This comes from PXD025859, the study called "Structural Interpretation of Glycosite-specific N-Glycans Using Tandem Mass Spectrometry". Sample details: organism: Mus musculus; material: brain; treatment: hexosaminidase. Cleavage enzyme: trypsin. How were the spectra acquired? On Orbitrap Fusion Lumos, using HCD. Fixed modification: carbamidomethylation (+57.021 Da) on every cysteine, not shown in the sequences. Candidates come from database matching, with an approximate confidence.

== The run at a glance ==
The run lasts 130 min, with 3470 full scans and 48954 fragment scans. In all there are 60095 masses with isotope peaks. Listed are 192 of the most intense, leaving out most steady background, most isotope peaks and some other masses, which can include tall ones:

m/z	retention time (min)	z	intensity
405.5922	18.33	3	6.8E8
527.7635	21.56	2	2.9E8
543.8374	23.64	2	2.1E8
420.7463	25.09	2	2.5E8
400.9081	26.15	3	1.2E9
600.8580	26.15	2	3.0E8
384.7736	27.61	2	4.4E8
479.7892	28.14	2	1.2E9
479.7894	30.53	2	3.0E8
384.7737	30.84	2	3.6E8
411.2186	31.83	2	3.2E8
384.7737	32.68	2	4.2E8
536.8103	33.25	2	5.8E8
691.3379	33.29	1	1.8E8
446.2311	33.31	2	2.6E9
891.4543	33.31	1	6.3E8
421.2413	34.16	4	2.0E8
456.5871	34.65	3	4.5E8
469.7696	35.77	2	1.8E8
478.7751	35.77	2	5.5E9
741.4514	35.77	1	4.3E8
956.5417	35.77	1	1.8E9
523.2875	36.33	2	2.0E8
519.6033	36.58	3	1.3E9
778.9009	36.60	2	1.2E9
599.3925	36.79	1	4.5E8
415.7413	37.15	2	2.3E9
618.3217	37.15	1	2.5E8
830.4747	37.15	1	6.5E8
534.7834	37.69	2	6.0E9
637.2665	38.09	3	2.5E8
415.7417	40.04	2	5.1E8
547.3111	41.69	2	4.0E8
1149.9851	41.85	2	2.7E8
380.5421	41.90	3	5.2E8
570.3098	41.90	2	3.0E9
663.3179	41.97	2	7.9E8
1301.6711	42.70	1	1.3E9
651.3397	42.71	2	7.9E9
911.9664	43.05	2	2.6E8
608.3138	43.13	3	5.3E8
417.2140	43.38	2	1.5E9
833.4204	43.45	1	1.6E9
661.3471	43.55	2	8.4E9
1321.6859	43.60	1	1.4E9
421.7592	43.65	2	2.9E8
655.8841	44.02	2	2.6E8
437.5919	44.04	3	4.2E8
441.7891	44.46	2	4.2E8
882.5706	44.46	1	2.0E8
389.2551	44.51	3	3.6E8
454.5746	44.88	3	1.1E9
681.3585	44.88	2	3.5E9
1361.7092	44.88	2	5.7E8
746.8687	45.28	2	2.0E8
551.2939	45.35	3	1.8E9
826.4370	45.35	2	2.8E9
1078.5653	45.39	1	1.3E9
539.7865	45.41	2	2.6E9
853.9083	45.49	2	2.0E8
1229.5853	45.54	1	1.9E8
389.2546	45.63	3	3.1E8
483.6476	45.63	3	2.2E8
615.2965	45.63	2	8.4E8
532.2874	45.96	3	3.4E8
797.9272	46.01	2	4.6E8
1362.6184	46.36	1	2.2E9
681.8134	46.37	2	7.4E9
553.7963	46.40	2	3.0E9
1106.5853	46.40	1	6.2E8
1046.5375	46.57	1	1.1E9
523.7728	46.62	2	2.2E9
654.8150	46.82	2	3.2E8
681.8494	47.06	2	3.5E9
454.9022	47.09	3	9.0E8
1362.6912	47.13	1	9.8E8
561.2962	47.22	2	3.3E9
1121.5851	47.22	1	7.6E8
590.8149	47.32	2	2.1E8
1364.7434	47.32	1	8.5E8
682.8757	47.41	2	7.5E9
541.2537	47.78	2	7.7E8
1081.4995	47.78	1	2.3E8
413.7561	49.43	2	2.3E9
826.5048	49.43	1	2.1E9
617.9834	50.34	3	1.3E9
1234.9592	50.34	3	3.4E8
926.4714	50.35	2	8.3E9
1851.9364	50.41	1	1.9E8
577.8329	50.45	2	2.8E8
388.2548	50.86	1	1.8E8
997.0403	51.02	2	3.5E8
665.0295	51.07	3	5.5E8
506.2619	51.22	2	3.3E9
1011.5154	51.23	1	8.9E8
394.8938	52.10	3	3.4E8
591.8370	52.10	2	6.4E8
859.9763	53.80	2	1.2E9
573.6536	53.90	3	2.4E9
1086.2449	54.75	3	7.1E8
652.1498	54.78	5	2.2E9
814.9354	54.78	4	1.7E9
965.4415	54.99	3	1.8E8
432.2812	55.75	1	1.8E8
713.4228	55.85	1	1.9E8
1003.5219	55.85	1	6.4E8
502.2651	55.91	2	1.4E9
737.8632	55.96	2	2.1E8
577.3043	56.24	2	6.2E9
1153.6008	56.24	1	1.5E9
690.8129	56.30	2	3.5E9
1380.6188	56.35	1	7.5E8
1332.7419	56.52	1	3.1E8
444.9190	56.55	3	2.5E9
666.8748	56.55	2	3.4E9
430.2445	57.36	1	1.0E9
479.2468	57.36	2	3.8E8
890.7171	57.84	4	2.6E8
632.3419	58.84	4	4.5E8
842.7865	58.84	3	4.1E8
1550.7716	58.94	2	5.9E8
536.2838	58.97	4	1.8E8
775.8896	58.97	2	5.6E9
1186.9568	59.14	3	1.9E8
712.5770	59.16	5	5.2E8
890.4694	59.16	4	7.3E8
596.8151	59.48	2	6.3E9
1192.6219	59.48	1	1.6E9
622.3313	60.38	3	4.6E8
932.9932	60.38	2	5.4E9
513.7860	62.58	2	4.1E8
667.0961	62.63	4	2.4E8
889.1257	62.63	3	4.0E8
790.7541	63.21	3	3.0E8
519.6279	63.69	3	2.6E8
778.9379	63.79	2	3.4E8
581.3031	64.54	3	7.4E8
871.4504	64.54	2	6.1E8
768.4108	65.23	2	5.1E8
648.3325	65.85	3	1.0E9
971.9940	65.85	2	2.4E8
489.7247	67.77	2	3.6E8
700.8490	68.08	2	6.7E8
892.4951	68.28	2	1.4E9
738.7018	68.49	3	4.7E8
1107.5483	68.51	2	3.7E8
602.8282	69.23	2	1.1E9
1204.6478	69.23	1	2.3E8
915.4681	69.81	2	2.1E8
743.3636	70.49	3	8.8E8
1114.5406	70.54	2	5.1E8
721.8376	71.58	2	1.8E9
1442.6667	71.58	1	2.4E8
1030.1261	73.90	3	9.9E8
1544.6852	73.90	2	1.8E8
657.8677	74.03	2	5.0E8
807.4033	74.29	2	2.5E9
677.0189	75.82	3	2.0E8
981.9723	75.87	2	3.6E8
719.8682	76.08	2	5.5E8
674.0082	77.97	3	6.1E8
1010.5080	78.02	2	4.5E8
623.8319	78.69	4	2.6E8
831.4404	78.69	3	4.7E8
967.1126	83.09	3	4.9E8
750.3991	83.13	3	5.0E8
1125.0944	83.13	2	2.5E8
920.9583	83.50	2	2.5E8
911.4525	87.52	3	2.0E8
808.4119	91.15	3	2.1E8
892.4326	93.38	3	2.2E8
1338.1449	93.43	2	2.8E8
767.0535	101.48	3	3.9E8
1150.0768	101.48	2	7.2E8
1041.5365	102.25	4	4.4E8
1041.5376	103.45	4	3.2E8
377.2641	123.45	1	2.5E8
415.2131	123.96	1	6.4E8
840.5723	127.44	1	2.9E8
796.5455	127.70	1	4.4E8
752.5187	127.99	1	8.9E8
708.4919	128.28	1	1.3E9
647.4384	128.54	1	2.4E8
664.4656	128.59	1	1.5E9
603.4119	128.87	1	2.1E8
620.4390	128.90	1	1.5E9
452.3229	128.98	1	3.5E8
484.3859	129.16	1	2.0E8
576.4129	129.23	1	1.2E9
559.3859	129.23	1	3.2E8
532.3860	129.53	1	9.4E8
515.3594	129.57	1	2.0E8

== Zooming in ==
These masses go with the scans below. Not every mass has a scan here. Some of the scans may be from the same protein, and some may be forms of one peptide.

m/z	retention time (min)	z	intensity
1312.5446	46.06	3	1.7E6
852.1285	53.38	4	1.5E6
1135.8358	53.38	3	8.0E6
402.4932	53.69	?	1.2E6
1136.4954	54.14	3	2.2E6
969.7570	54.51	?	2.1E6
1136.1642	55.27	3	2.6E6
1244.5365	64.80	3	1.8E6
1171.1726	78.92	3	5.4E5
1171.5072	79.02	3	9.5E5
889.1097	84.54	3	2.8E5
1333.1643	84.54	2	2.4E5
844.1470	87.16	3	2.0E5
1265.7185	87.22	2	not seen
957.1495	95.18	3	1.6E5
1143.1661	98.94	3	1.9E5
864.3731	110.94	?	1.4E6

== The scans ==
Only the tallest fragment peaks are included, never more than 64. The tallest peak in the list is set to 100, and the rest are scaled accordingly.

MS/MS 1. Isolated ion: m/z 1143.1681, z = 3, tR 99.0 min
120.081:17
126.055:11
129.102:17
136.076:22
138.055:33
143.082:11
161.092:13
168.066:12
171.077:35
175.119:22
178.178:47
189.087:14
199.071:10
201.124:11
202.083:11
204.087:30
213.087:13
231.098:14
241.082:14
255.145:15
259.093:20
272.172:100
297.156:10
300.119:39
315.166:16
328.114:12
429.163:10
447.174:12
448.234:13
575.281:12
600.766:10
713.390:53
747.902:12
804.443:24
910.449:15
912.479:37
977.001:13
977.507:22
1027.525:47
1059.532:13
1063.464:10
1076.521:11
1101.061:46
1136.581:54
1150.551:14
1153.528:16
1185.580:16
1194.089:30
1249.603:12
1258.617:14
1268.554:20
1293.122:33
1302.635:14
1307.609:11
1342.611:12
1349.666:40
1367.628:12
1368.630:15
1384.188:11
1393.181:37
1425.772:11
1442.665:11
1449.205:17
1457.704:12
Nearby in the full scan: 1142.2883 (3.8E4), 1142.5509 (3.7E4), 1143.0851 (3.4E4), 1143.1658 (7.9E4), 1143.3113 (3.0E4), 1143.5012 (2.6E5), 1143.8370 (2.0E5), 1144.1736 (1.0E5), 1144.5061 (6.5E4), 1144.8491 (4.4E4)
First choice: STEES(ph)LSEDAFTESELS(ph)PIREELLSSEPR, low, 60% / STEESLS(ph)EDAFTESELS(ph)PIREELLSSEPR, low, 40%
Localization is not certain.
Fragment assignments for the leading candidate: 120.08: imm F, 161.09: a2, 171.08: b2-H2O, 175.12: y1, 189.09: b2, 201.12: internal LS, 213.09: internal TE-H2O, 231.10: internal TE, 241.08: internal EE-H2O, 255.15: y2-NH3, 259.09: internal EE, 272.17: y2, 300.12: b3-H2O, 429.16: b4-H2O, 447.17: b4, 575.28: y5, 713.39: y12++, 747.90: y13-H3PO4++, 804.44: y14-H3PO4++, 912.48: y8-H2O, 977.00: y17-H3PO4++, 977.51: y17-H3PO4++ isotope, 1027.53: y18-H3PO4++, 1059.53: y9, 1076.52: y18++, 1101.06: y19-H3PO4++, 1136.58: y20-H3PO4++, 1185.58: y20++, 1194.09: y21-H3PO4++, 1258.62: y22-H3PO4++, 1307.61: y22++, 1342.61: y23-NH3++, 1425.77: y12

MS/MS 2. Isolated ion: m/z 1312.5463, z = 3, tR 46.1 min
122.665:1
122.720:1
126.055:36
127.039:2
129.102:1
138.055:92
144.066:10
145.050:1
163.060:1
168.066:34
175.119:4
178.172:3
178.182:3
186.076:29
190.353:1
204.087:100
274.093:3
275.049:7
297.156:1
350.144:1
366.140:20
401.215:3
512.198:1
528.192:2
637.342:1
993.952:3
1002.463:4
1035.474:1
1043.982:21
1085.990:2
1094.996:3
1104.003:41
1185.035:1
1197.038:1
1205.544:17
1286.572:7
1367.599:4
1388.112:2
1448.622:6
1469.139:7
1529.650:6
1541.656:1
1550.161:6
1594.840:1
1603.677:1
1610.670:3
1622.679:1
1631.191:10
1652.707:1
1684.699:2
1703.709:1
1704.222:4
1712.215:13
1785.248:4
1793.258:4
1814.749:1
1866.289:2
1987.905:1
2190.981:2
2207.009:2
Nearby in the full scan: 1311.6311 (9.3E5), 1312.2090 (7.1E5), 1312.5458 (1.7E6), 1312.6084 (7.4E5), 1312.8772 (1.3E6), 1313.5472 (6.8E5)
First choice: no reliable match

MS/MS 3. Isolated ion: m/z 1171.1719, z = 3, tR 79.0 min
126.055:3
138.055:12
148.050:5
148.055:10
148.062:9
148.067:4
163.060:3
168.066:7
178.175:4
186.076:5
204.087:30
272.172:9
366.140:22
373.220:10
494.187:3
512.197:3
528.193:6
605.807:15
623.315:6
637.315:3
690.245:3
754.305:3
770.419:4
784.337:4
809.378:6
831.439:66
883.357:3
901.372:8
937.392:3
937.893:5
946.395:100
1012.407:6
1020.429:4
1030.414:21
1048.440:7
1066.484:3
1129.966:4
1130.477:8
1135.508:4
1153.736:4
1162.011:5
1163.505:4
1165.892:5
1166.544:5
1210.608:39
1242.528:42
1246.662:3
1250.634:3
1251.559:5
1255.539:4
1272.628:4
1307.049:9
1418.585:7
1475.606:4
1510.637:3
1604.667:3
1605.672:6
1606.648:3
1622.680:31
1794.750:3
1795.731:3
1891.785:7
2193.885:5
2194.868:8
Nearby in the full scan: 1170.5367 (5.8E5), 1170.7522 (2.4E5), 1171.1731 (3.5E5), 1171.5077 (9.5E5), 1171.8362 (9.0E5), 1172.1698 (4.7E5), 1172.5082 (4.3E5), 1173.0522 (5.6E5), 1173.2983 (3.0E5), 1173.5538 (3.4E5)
First choice: IYDNPYFEPQYGFPPEEDEDEQGESYTPR, low, 60%
Fragment assignments: 272.17: y2, 373.22: y3, 623.32: y5, 809.38: y7, 1066.48: y9, 1163.51: y10-H2O

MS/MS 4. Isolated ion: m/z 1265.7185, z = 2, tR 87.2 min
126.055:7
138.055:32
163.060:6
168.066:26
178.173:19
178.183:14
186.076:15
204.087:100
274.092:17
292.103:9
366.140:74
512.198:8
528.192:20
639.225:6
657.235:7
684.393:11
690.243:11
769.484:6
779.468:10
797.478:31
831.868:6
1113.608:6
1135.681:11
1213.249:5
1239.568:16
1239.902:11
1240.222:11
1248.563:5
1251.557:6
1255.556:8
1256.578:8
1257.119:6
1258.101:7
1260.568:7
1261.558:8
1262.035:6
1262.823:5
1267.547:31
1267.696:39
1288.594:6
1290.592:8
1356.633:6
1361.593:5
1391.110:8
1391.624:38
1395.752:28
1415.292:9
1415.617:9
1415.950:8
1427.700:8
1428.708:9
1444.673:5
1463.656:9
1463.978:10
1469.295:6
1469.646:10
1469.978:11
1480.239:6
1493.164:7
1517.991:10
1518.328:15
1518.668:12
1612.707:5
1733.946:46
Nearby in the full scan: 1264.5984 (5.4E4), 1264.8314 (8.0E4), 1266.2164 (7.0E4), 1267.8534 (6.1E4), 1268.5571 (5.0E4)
First choice: no reliable match

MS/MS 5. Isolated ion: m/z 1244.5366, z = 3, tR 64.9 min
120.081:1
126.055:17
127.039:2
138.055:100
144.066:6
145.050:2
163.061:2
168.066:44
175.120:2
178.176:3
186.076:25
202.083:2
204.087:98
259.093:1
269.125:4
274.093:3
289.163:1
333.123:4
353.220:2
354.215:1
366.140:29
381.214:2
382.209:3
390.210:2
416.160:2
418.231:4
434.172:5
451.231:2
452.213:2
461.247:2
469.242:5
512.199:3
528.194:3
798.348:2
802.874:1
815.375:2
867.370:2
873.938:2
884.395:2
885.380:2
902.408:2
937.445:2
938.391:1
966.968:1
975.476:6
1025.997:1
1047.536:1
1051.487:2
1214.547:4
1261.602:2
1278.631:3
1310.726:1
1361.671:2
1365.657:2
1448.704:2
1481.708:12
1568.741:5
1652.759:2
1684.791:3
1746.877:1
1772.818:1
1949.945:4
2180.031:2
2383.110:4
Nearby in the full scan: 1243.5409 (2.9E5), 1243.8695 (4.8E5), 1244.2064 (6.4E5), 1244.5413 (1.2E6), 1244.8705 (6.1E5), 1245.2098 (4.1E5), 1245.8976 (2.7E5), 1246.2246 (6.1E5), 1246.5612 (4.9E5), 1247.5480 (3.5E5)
First choice: NSMTPGNLSPGIYLCNATNR with an N-glycan of about 1550 Da, composition not settled, taking the precursor as the M+2 isotope peak, fairly high, 90%
Fragment assignments: 138.06: HexNAc fragment oxonium, 144.07: HexNAc fragment oxonium, 168.07: HexNAc-2H2O oxonium, 175.12: y1, 186.08: HexNAc-H2O oxonium, 202.08: b2, 204.09: HexNAc oxonium, 269.13: internal PGN, 289.16: y2, 333.12: b3, 366.14: HexHexNAc oxonium, 382.21: internal PGNL, 390.21: y3, 416.16: b4-H2O, 434.17: b4, 461.25: y4, 469.24: internal PGNLS, 512.20: HexHexNAcFuc oxonium, 528.19: Hex2HexNAc oxonium, 798.35: b8-NH3, 815.38: b8, 873.94: y16++, 884.40: b9-H2O, 885.38: b9-NH3, 902.41: b9, 1261.60: y11-NH3, 1278.63: y11, 1365.66: y12, 1746.88: y16, 1772.82: b17-H2O, 2180.03: Y0, 2383.11: Y1

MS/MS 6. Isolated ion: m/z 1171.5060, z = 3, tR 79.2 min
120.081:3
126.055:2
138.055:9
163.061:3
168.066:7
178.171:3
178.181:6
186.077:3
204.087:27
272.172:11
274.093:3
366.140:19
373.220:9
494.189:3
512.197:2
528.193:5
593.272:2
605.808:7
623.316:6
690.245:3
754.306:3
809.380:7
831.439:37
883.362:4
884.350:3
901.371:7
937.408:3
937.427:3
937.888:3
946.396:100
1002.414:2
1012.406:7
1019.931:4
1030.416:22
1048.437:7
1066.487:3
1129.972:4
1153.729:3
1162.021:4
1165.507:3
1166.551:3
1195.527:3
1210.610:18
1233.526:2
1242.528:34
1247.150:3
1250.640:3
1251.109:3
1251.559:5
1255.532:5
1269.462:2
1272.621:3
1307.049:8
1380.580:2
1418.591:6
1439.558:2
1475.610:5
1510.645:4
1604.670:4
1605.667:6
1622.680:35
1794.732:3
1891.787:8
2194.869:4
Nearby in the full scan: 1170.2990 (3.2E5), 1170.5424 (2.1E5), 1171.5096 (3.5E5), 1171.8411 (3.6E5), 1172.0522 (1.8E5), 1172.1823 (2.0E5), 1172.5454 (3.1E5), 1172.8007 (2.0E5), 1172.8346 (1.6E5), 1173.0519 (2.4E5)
First choice: IYDNPYFEPQYGFPPEEDEDEQGESYTPR at M+1, low, 55%
Fragment assignments: 120.08: imm F, 272.17: y2, 373.22: y3, 623.32: y5, 809.38: y7, 1066.49: y9

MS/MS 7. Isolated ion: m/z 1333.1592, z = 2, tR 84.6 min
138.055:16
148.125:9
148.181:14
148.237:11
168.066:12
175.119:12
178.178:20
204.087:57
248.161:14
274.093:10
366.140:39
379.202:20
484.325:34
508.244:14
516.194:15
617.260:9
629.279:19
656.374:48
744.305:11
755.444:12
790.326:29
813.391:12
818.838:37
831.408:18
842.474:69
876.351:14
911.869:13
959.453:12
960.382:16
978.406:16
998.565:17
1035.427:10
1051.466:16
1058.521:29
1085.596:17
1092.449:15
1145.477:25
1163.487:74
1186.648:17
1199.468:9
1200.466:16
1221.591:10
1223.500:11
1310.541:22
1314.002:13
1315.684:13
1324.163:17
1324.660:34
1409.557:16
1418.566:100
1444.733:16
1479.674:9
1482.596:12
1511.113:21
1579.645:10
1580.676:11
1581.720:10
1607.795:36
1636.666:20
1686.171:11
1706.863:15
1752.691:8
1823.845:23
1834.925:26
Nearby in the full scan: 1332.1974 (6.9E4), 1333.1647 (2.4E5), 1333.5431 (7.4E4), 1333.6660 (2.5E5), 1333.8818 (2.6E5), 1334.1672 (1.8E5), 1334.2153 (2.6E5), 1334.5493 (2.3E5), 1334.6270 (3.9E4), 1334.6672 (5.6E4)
First choice: LEGDMATIQVYEETSGVSVGDPVLR, high, 99%
Fragment assignments: 175.12: y1, 484.33: y4, 617.26: b6, 656.37: y6, 755.44: y7, 813.39: b8-H2O, 842.47: y8, 959.45: b9, 998.57: y10, 1058.52: b10, 1085.60: y11, 1186.65: y12, 1221.59: b11, 1315.68: y13, 1324.16: parent-H2O++, 1324.66: parent-H2O++ isotope, 1444.73: y14, 1479.67: b13, 1607.80: y15, 1706.86: y16, 1823.85: b17, 1834.93: y17
Probable second peptide in the scan: DAEEALDSFGGAPLDNSADDADADGPGDSGDGEDELEMTK/3 at m/z 1333.54, with 248.16: y2, 379.20: y3, 508.24: y4, 516.19: b5, 629.28: b6, 744.31: b7, 978.41: b9, 1035.43: b10, 1051.47: y9, 1092.45: b11, 1163.49: b12, 1310.54: y12, 1482.60: y14, 1579.65: y15, 1636.67: y16

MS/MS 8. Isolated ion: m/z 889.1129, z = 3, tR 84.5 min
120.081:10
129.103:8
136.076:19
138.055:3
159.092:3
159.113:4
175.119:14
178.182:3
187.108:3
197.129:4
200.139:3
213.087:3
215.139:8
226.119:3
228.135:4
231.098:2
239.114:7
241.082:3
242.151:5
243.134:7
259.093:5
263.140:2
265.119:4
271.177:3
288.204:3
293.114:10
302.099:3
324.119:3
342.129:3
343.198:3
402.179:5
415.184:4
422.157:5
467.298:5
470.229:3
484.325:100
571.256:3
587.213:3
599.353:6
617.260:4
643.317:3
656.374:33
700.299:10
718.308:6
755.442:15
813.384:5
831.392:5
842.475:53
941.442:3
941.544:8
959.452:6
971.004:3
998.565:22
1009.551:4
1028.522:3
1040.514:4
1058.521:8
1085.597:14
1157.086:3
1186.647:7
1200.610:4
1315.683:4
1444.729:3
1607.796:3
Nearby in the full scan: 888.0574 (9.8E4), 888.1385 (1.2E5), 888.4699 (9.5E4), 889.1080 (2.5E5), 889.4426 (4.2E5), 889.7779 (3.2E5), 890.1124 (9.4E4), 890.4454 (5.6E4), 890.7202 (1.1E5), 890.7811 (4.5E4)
The same neutral mass as scan 7, in a different charge state and at about the same time. Recurring here: that scan's y7, y8, y10, y11, y12, y13, y14 and y15.
First choice: LEGDMATIQVYEETSGVSVGDPVLR, high, 99%
Fragment assignments: 136.08: imm Y, 159.11: internal VS-CO, 175.12: y1, 187.11: internal VS, 197.13: internal PV, 200.14: internal QV-CO, 213.09: internal DP, 215.14: a2, 228.14: internal QV, 231.10: internal ET, 241.08: internal EE-H2O, 242.15: internal IQ, 243.13: b2, 259.09: internal EE, 263.14: internal VY, 265.12: internal YE-CO, 271.18: y2-NH3, 288.20: y2, 293.11: internal YE, 302.10: internal EGD, 343.20: internal TIQ, 415.18: b4, 422.16: internal YEE, 467.30: y4-NH3, 484.33: y4, 599.35: y5, 617.26: b6, 656.37: y6, 700.30: b7-H2O, 718.31: b7, 755.44: y7, 813.38: b8-H2O, 831.39: b8, 842.48: y8, 941.44: b9-H2O, 941.54: y9, 959.45: b9, 998.57: y10, 1040.51: b10-H2O, 1058.52: b10, 1085.60: y11, 1186.65: y12, 1315.68: y13, 1444.73: y14, 1607.80: y15

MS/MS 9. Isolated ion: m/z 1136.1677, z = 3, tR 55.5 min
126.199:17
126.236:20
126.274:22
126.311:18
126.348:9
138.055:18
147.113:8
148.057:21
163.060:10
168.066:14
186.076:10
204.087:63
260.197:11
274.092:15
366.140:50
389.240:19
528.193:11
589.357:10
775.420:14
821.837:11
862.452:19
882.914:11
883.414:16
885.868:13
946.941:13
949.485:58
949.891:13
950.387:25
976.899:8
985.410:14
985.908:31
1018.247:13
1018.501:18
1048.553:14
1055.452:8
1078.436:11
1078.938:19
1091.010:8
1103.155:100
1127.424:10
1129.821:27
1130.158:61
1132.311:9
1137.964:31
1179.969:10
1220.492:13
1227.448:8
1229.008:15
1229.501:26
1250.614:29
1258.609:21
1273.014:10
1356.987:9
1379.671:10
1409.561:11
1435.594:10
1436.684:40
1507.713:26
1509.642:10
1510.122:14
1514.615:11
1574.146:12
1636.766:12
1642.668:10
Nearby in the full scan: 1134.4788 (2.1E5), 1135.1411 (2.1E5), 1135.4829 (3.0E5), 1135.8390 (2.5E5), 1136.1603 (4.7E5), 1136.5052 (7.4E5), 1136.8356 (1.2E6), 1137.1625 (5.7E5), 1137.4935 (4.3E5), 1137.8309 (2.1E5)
First choice: GQDN(deam)QDSSHQESSLQQEAGEDSVSSGETVELK, very low, 35% / GQ(deam)DNQDSSHQESSLQQEAGEDSVSSGETVELK, very low, 25% / GQDNQ(deam)DSSHQESSLQQEAGEDSVSSGETVELK, very low, 20% / GQDNQDSSHQ(deam)ESSLQQEAGEDSVSSGETVELK, very low, 15%
Localization is not certain.
Fragment assignments for the leading candidate: 147.11: y1, 260.20: y2, 389.24: y3, 589.36: y5, 775.42: y7, 821.84: b15++, 862.45: y8, 882.91: y17++, 883.41: y17++ isotope, 885.87: b16++, 946.94: y18++, 949.49: y9, 950.39: b17++, 976.90: b18-H2O++, 985.91: b18++, 1048.55: y10, 1078.94: b20++, 1130.16: parent-H2O+++, 1179.97: b22++, 1220.49: b23-H2O++, 1227.45: b11, 1229.50: b23++, 1250.61: y12, 1273.01: b24++, 1379.67: y13, 1409.56: b27++, 1436.68: y14, 1507.71: y15, 1509.64: b29++, 1514.62: b14, 1574.15: b30++, 1636.77: y16, 1642.67: b15

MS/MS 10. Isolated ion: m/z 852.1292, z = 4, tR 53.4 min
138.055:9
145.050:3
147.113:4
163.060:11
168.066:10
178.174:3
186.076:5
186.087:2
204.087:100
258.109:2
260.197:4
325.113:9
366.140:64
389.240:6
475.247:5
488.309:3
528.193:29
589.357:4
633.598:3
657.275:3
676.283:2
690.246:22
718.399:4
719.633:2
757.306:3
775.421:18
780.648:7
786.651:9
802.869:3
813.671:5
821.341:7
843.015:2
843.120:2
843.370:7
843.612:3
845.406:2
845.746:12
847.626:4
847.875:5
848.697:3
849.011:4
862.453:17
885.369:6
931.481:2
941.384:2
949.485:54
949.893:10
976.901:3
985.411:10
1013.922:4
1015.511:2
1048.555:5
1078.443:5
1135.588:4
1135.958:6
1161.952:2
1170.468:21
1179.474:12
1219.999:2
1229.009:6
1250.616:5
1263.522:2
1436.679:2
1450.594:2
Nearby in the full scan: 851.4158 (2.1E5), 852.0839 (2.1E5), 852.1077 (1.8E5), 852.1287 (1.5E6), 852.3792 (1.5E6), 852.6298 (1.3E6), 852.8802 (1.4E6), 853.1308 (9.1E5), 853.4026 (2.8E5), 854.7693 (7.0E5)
First choice: GQDNQDSSHQESSLQQEAGEDSVSSGETVELK, high, 99%
Fragment assignments: 147.11: y1, 186.09: b2, 258.11: internal QE, 260.20: y2, 389.24: y3, 475.25: y9++, 488.31: y4, 589.36: y5, 718.40: y6, 757.31: b14++, 775.42: y7, 821.34: b15++, 847.63: parent-H2O++++, 847.88: parent-NH3++++, 862.45: y8, 885.37: b16++, 931.48: y9-H2O, 941.38: b17-NH3++, 949.49: y9, 949.89: b17++, 976.90: b18-NH3++, 985.41: b18++, 1013.92: b19++, 1048.56: y10, 1078.44: b20++, 1135.59: y11, 1135.96: b21++, 1170.47: b22-H2O++, 1179.47: b22++, 1220.00: b23-H2O++, 1229.01: b23++, 1250.62: y12, 1263.52: b24-H2O++, 1436.68: y14, 1450.59: b28-H2O++

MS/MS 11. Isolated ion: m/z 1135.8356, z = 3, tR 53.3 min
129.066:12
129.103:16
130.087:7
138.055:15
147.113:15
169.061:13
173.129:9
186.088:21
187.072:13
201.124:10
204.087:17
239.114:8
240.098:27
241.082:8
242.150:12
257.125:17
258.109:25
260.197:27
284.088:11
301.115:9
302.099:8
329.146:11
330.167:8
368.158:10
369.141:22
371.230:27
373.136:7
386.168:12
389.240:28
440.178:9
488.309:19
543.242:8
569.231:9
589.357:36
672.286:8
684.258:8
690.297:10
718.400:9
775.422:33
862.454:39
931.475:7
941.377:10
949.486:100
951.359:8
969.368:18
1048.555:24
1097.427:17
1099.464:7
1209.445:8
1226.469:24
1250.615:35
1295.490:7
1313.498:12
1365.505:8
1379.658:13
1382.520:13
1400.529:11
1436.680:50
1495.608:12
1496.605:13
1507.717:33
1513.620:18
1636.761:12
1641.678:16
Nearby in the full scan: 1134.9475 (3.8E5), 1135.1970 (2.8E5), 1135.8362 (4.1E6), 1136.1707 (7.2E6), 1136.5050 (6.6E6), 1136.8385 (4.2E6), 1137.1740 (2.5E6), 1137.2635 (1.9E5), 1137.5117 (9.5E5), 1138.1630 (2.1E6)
Same neutral mass as scan 10, at another charge and at about the same time. Recurring here: that scan's y5, y6, y7, y8, y9, y10, y12 and y14.
First choice: GQDNQDSSHQESSLQQEAGEDSVSSGETVELK, high, 99%
Fragment assignments: 129.07: internal AG, 129.10: y1-H2O, 130.09: y1-NH3, 147.11: y1, 169.06: b2-NH3, 173.13: internal SL-CO, 186.09: b2, 187.07: internal GE, 201.12: internal SL, 240.10: internal QE-H2O, 242.15: internal LQ, 257.13: internal QQ, 258.11: internal QE, 260.20: y2, 284.09: b3-NH3, 301.12: b3, 302.10: internal GED, 329.15: internal QEA, 330.17: internal ETV, 368.16: internal QQE-H2O, 371.23: y3-H2O, 373.14: internal AGED, 386.17: internal QQE, 389.24: y3, 488.31: y4, 589.36: y5, 718.40: y6, 775.42: y7, 862.45: y8, 931.48: y9-H2O, 941.38: b17-NH3++, 949.49: y9, 951.36: b9-H2O, 969.37: b9, 1048.56: y10, 1097.43: b10, 1209.45: b11-NH3, 1226.47: b11, 1250.62: y12, 1295.49: b12-H2O, 1313.50: b12, 1379.66: y13, 1382.52: b13-H2O, 1400.53: b13, 1436.68: y14, 1495.61: b14-H2O, 1496.61: b14-NH3, 1507.72: y15, 1513.62: b14, 1636.76: y16, 1641.68: b15

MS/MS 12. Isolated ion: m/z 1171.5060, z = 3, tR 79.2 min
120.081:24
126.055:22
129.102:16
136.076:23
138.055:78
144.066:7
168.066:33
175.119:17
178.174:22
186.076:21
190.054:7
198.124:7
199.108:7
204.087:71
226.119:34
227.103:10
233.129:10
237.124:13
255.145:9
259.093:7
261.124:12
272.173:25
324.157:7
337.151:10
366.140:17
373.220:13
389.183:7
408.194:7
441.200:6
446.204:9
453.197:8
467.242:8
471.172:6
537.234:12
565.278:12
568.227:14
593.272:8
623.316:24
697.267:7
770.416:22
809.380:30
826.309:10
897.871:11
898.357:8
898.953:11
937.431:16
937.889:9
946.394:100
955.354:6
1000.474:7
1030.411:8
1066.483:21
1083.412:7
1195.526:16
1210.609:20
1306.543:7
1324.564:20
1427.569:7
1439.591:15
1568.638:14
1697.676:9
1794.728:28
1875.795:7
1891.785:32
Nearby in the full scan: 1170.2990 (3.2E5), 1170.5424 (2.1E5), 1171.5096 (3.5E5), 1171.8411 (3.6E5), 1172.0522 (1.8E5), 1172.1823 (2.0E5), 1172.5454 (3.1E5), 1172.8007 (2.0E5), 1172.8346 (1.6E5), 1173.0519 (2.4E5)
First choice: IYDNPYFEPQYGFPPEEDEDEQGESYTPR at M+1, fairly high, 85%
Fragment assignments: 120.08: imm F, 136.08: imm Y, 175.12: y1, 255.15: y2-NH3, 272.17: y2, 373.22: y3, 623.32: y5, 809.38: y7, 937.43: y8, 1066.48: y9

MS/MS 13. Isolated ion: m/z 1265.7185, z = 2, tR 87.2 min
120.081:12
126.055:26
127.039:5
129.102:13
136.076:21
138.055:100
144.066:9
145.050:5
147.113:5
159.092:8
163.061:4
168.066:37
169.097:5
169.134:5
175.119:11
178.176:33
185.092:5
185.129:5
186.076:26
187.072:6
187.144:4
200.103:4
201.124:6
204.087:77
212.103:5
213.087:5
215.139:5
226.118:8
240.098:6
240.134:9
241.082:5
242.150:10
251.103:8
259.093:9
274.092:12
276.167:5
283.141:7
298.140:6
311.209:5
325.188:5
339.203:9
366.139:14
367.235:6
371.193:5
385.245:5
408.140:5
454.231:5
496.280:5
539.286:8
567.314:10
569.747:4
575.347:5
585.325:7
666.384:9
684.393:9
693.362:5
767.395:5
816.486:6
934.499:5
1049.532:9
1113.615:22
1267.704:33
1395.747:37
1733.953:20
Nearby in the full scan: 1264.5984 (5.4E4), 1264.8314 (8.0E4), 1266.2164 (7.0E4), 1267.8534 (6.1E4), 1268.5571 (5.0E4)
First choice: ALVTLEGIPAAVPGQPAELQLN(deam)VTK, medium, 80%
Fragment assignments: 129.10: y1-H2O, 147.11: y1, 185.13: b2, 367.24: b4-H2O, 385.25: b4, 575.35: y5, 666.38: b7-H2O, 684.39: b7, 816.49: y7, 1113.62: y10, 1395.75: y13, 1733.95: y17

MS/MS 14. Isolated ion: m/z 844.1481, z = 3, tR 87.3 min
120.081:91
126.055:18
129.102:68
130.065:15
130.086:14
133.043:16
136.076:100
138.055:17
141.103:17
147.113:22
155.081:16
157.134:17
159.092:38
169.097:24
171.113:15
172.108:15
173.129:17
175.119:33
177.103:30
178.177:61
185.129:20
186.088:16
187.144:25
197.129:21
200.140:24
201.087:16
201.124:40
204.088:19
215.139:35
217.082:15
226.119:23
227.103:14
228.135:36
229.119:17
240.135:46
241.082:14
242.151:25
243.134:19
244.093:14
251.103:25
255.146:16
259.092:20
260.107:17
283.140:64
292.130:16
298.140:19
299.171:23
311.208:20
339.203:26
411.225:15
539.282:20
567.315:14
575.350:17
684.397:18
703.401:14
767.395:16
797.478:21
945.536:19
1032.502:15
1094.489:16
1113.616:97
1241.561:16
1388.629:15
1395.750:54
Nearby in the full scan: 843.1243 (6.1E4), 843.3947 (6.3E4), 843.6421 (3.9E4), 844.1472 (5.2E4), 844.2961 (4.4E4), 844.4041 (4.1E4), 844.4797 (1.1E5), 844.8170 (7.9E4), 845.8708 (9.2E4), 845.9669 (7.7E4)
First choice: ALVTLEGIPAAVPGQPAELQLN(deam)VTK, medium, 80%
Fragment assignments: 129.10: y1-H2O, 130.09: y1-NH3, 147.11: y1, 157.13: a2, 185.13: b2, 684.40: b7, 703.40: y6, 797.48: b8, 1113.62: y10, 1395.75: y13

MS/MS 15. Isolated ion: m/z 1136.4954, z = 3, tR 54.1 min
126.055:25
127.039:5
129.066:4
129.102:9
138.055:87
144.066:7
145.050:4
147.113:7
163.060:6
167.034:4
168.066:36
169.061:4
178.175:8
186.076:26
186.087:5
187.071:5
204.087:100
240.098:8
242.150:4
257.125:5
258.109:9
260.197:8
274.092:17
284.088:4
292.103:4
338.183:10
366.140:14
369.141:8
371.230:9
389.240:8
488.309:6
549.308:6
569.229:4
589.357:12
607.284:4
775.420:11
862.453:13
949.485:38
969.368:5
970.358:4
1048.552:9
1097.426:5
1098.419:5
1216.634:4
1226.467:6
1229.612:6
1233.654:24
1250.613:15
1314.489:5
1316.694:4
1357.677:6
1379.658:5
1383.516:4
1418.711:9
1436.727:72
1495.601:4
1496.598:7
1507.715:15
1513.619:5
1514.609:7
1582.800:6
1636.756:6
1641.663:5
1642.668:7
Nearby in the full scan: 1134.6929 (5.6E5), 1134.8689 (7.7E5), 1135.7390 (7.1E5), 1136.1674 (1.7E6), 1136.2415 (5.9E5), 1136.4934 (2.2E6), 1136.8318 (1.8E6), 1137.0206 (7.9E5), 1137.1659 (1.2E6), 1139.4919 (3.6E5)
First choice: GQDNQDSSHQESSLQ(deam)QEAGEDSVSSGETVELK at M+1, low, 55% / GQDNQDSSHQESSLQQ(deam)EAGEDSVSSGETVELK at M+1, very low, 25%
Fragment assignments for the leading candidate: 129.10: y1-H2O, 147.11: y1, 169.06: b2-NH3, 186.09: b2, 240.10: internal EAG-H2O, 258.11: internal EAG, 260.20: y2, 284.09: b3-NH3, 371.23: y3-H2O, 389.24: y3, 488.31: y4, 589.36: y5, 775.42: y7, 862.45: y8, 949.49: y9, 969.37: b9, 1048.55: y10, 1097.43: b10, 1226.47: b11, 1250.61: y12, 1379.66: y13, 1383.52: b13-NH3, 1495.60: b14-H2O, 1496.60: b14-NH3, 1507.72: y15, 1513.62: b14, 1636.76: y16, 1642.67: b15

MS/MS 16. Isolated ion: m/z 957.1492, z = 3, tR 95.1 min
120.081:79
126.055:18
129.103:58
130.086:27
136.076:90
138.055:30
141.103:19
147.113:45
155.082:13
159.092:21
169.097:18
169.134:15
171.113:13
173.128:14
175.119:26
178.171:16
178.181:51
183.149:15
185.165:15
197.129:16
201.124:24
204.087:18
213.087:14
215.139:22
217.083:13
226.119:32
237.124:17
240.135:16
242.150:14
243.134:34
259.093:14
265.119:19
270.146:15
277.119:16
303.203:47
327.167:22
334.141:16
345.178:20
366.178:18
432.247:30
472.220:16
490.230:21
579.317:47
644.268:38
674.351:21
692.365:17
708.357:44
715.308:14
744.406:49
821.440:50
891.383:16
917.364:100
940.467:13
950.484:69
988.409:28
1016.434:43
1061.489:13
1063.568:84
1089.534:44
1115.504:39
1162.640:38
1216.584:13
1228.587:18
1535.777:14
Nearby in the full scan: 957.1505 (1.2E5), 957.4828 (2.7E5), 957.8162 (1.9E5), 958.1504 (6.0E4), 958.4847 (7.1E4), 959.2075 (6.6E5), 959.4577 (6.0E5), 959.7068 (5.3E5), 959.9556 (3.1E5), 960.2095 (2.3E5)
First choice: GSVTYIAPPGNYDASDVVLELEFEGVK, fairly high, 90%
Fragment assignments: 120.08: imm F, 129.10: y1-H2O, 130.09: y1-NH3, 136.08: imm Y, 141.10: internal AP-CO, 147.11: y1, 155.08: internal PG, 169.10: internal AP, 173.13: internal VT-CO, 201.12: internal VT, 215.14: internal LE-CO, 226.12: b3-H2O, 237.12: internal TY-CO, 243.13: internal LE, 265.12: internal TY, 277.12: internal EF, 303.20: y3, 327.17: b4-H2O, 334.14: internal FEG, 345.18: b4, 366.18: internal PPGN, 432.25: y4, 490.23: b5-H2O, 579.32: y5, 644.27: internal PPGNYD, 674.35: b7-H2O, 692.37: b7, 708.36: y6, 821.44: y7, 950.48: y8, 1063.57: y9, 1089.53: y20++, 1162.64: y10

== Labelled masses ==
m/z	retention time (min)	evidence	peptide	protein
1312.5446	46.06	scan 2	unknown	-
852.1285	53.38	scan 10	GQDNQDSSHQESSLQQEAGEDSVSSGETVELK	Oxr1
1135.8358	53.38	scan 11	GQDNQDSSHQESSLQQEAGEDSVSSGETVELK	Oxr1
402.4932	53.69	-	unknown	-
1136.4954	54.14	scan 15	GQDNQDSSHQESSLQ(deam)QEAGEDSVSSGETVELK at M+1 (uncertain)	Oxr1
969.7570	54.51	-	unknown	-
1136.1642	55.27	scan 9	GQDN(deam)QDSSHQESSLQQEAGEDSVSSGETVELK (site uncertain)	Oxr1
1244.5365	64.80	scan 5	NSMTPGNLSPGIYLCNATNR, glycosylated (about 1550 Da of glycan, composition uncertain), taking the precursor as the M+2 isotope peak	Icam5
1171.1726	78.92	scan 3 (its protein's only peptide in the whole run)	IYDNPYFEPQYGFPPEEDEDEQGESYTPR (uncertain)	MADD, if the peptide is right (rests on one peptide)
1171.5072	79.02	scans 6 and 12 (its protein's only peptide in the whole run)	IYDNPYFEPQYGFPPEEDEDEQGESYTPR at M+1	MADD (rests on one peptide)
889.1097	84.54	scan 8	LEGDMATIQVYEETSGVSVGDPVLR	Atp6v1a
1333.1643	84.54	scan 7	LEGDMATIQVYEETSGVSVGDPVLR	Atp6v1a
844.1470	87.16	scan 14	ALVTLEGIPAAVPGQPAELQLN(deam)VTK (uncertain)	Icam5, if the peptide is right
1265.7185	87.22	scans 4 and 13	ALVTLEGIPAAVPGQPAELQLN(deam)VTK (uncertain)	Icam5, if the peptide is right
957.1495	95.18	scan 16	GSVTYIAPPGNYDASDVVLELEFEGVK	Atp6v1a
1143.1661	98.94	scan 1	STEES(ph)LSEDAFTESELS(ph)PIREELLSSEPR (site uncertain)	Oxr1
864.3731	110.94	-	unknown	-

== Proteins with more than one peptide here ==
- Scans 1, 9, 10, 11 and 15: 2 peptides of Oxidation resistance protein 1 (Oxr1, Q4KMM3). These scans cover residues 330-358 and 439-470 of its 866 residues.
- Scans 7, 8 and 16: 2 peptides of V-type proton ATPase catalytic subunit A (Atp6v1a, P50516). These scans cover residues 57-81 and 174-200 of its 617 residues.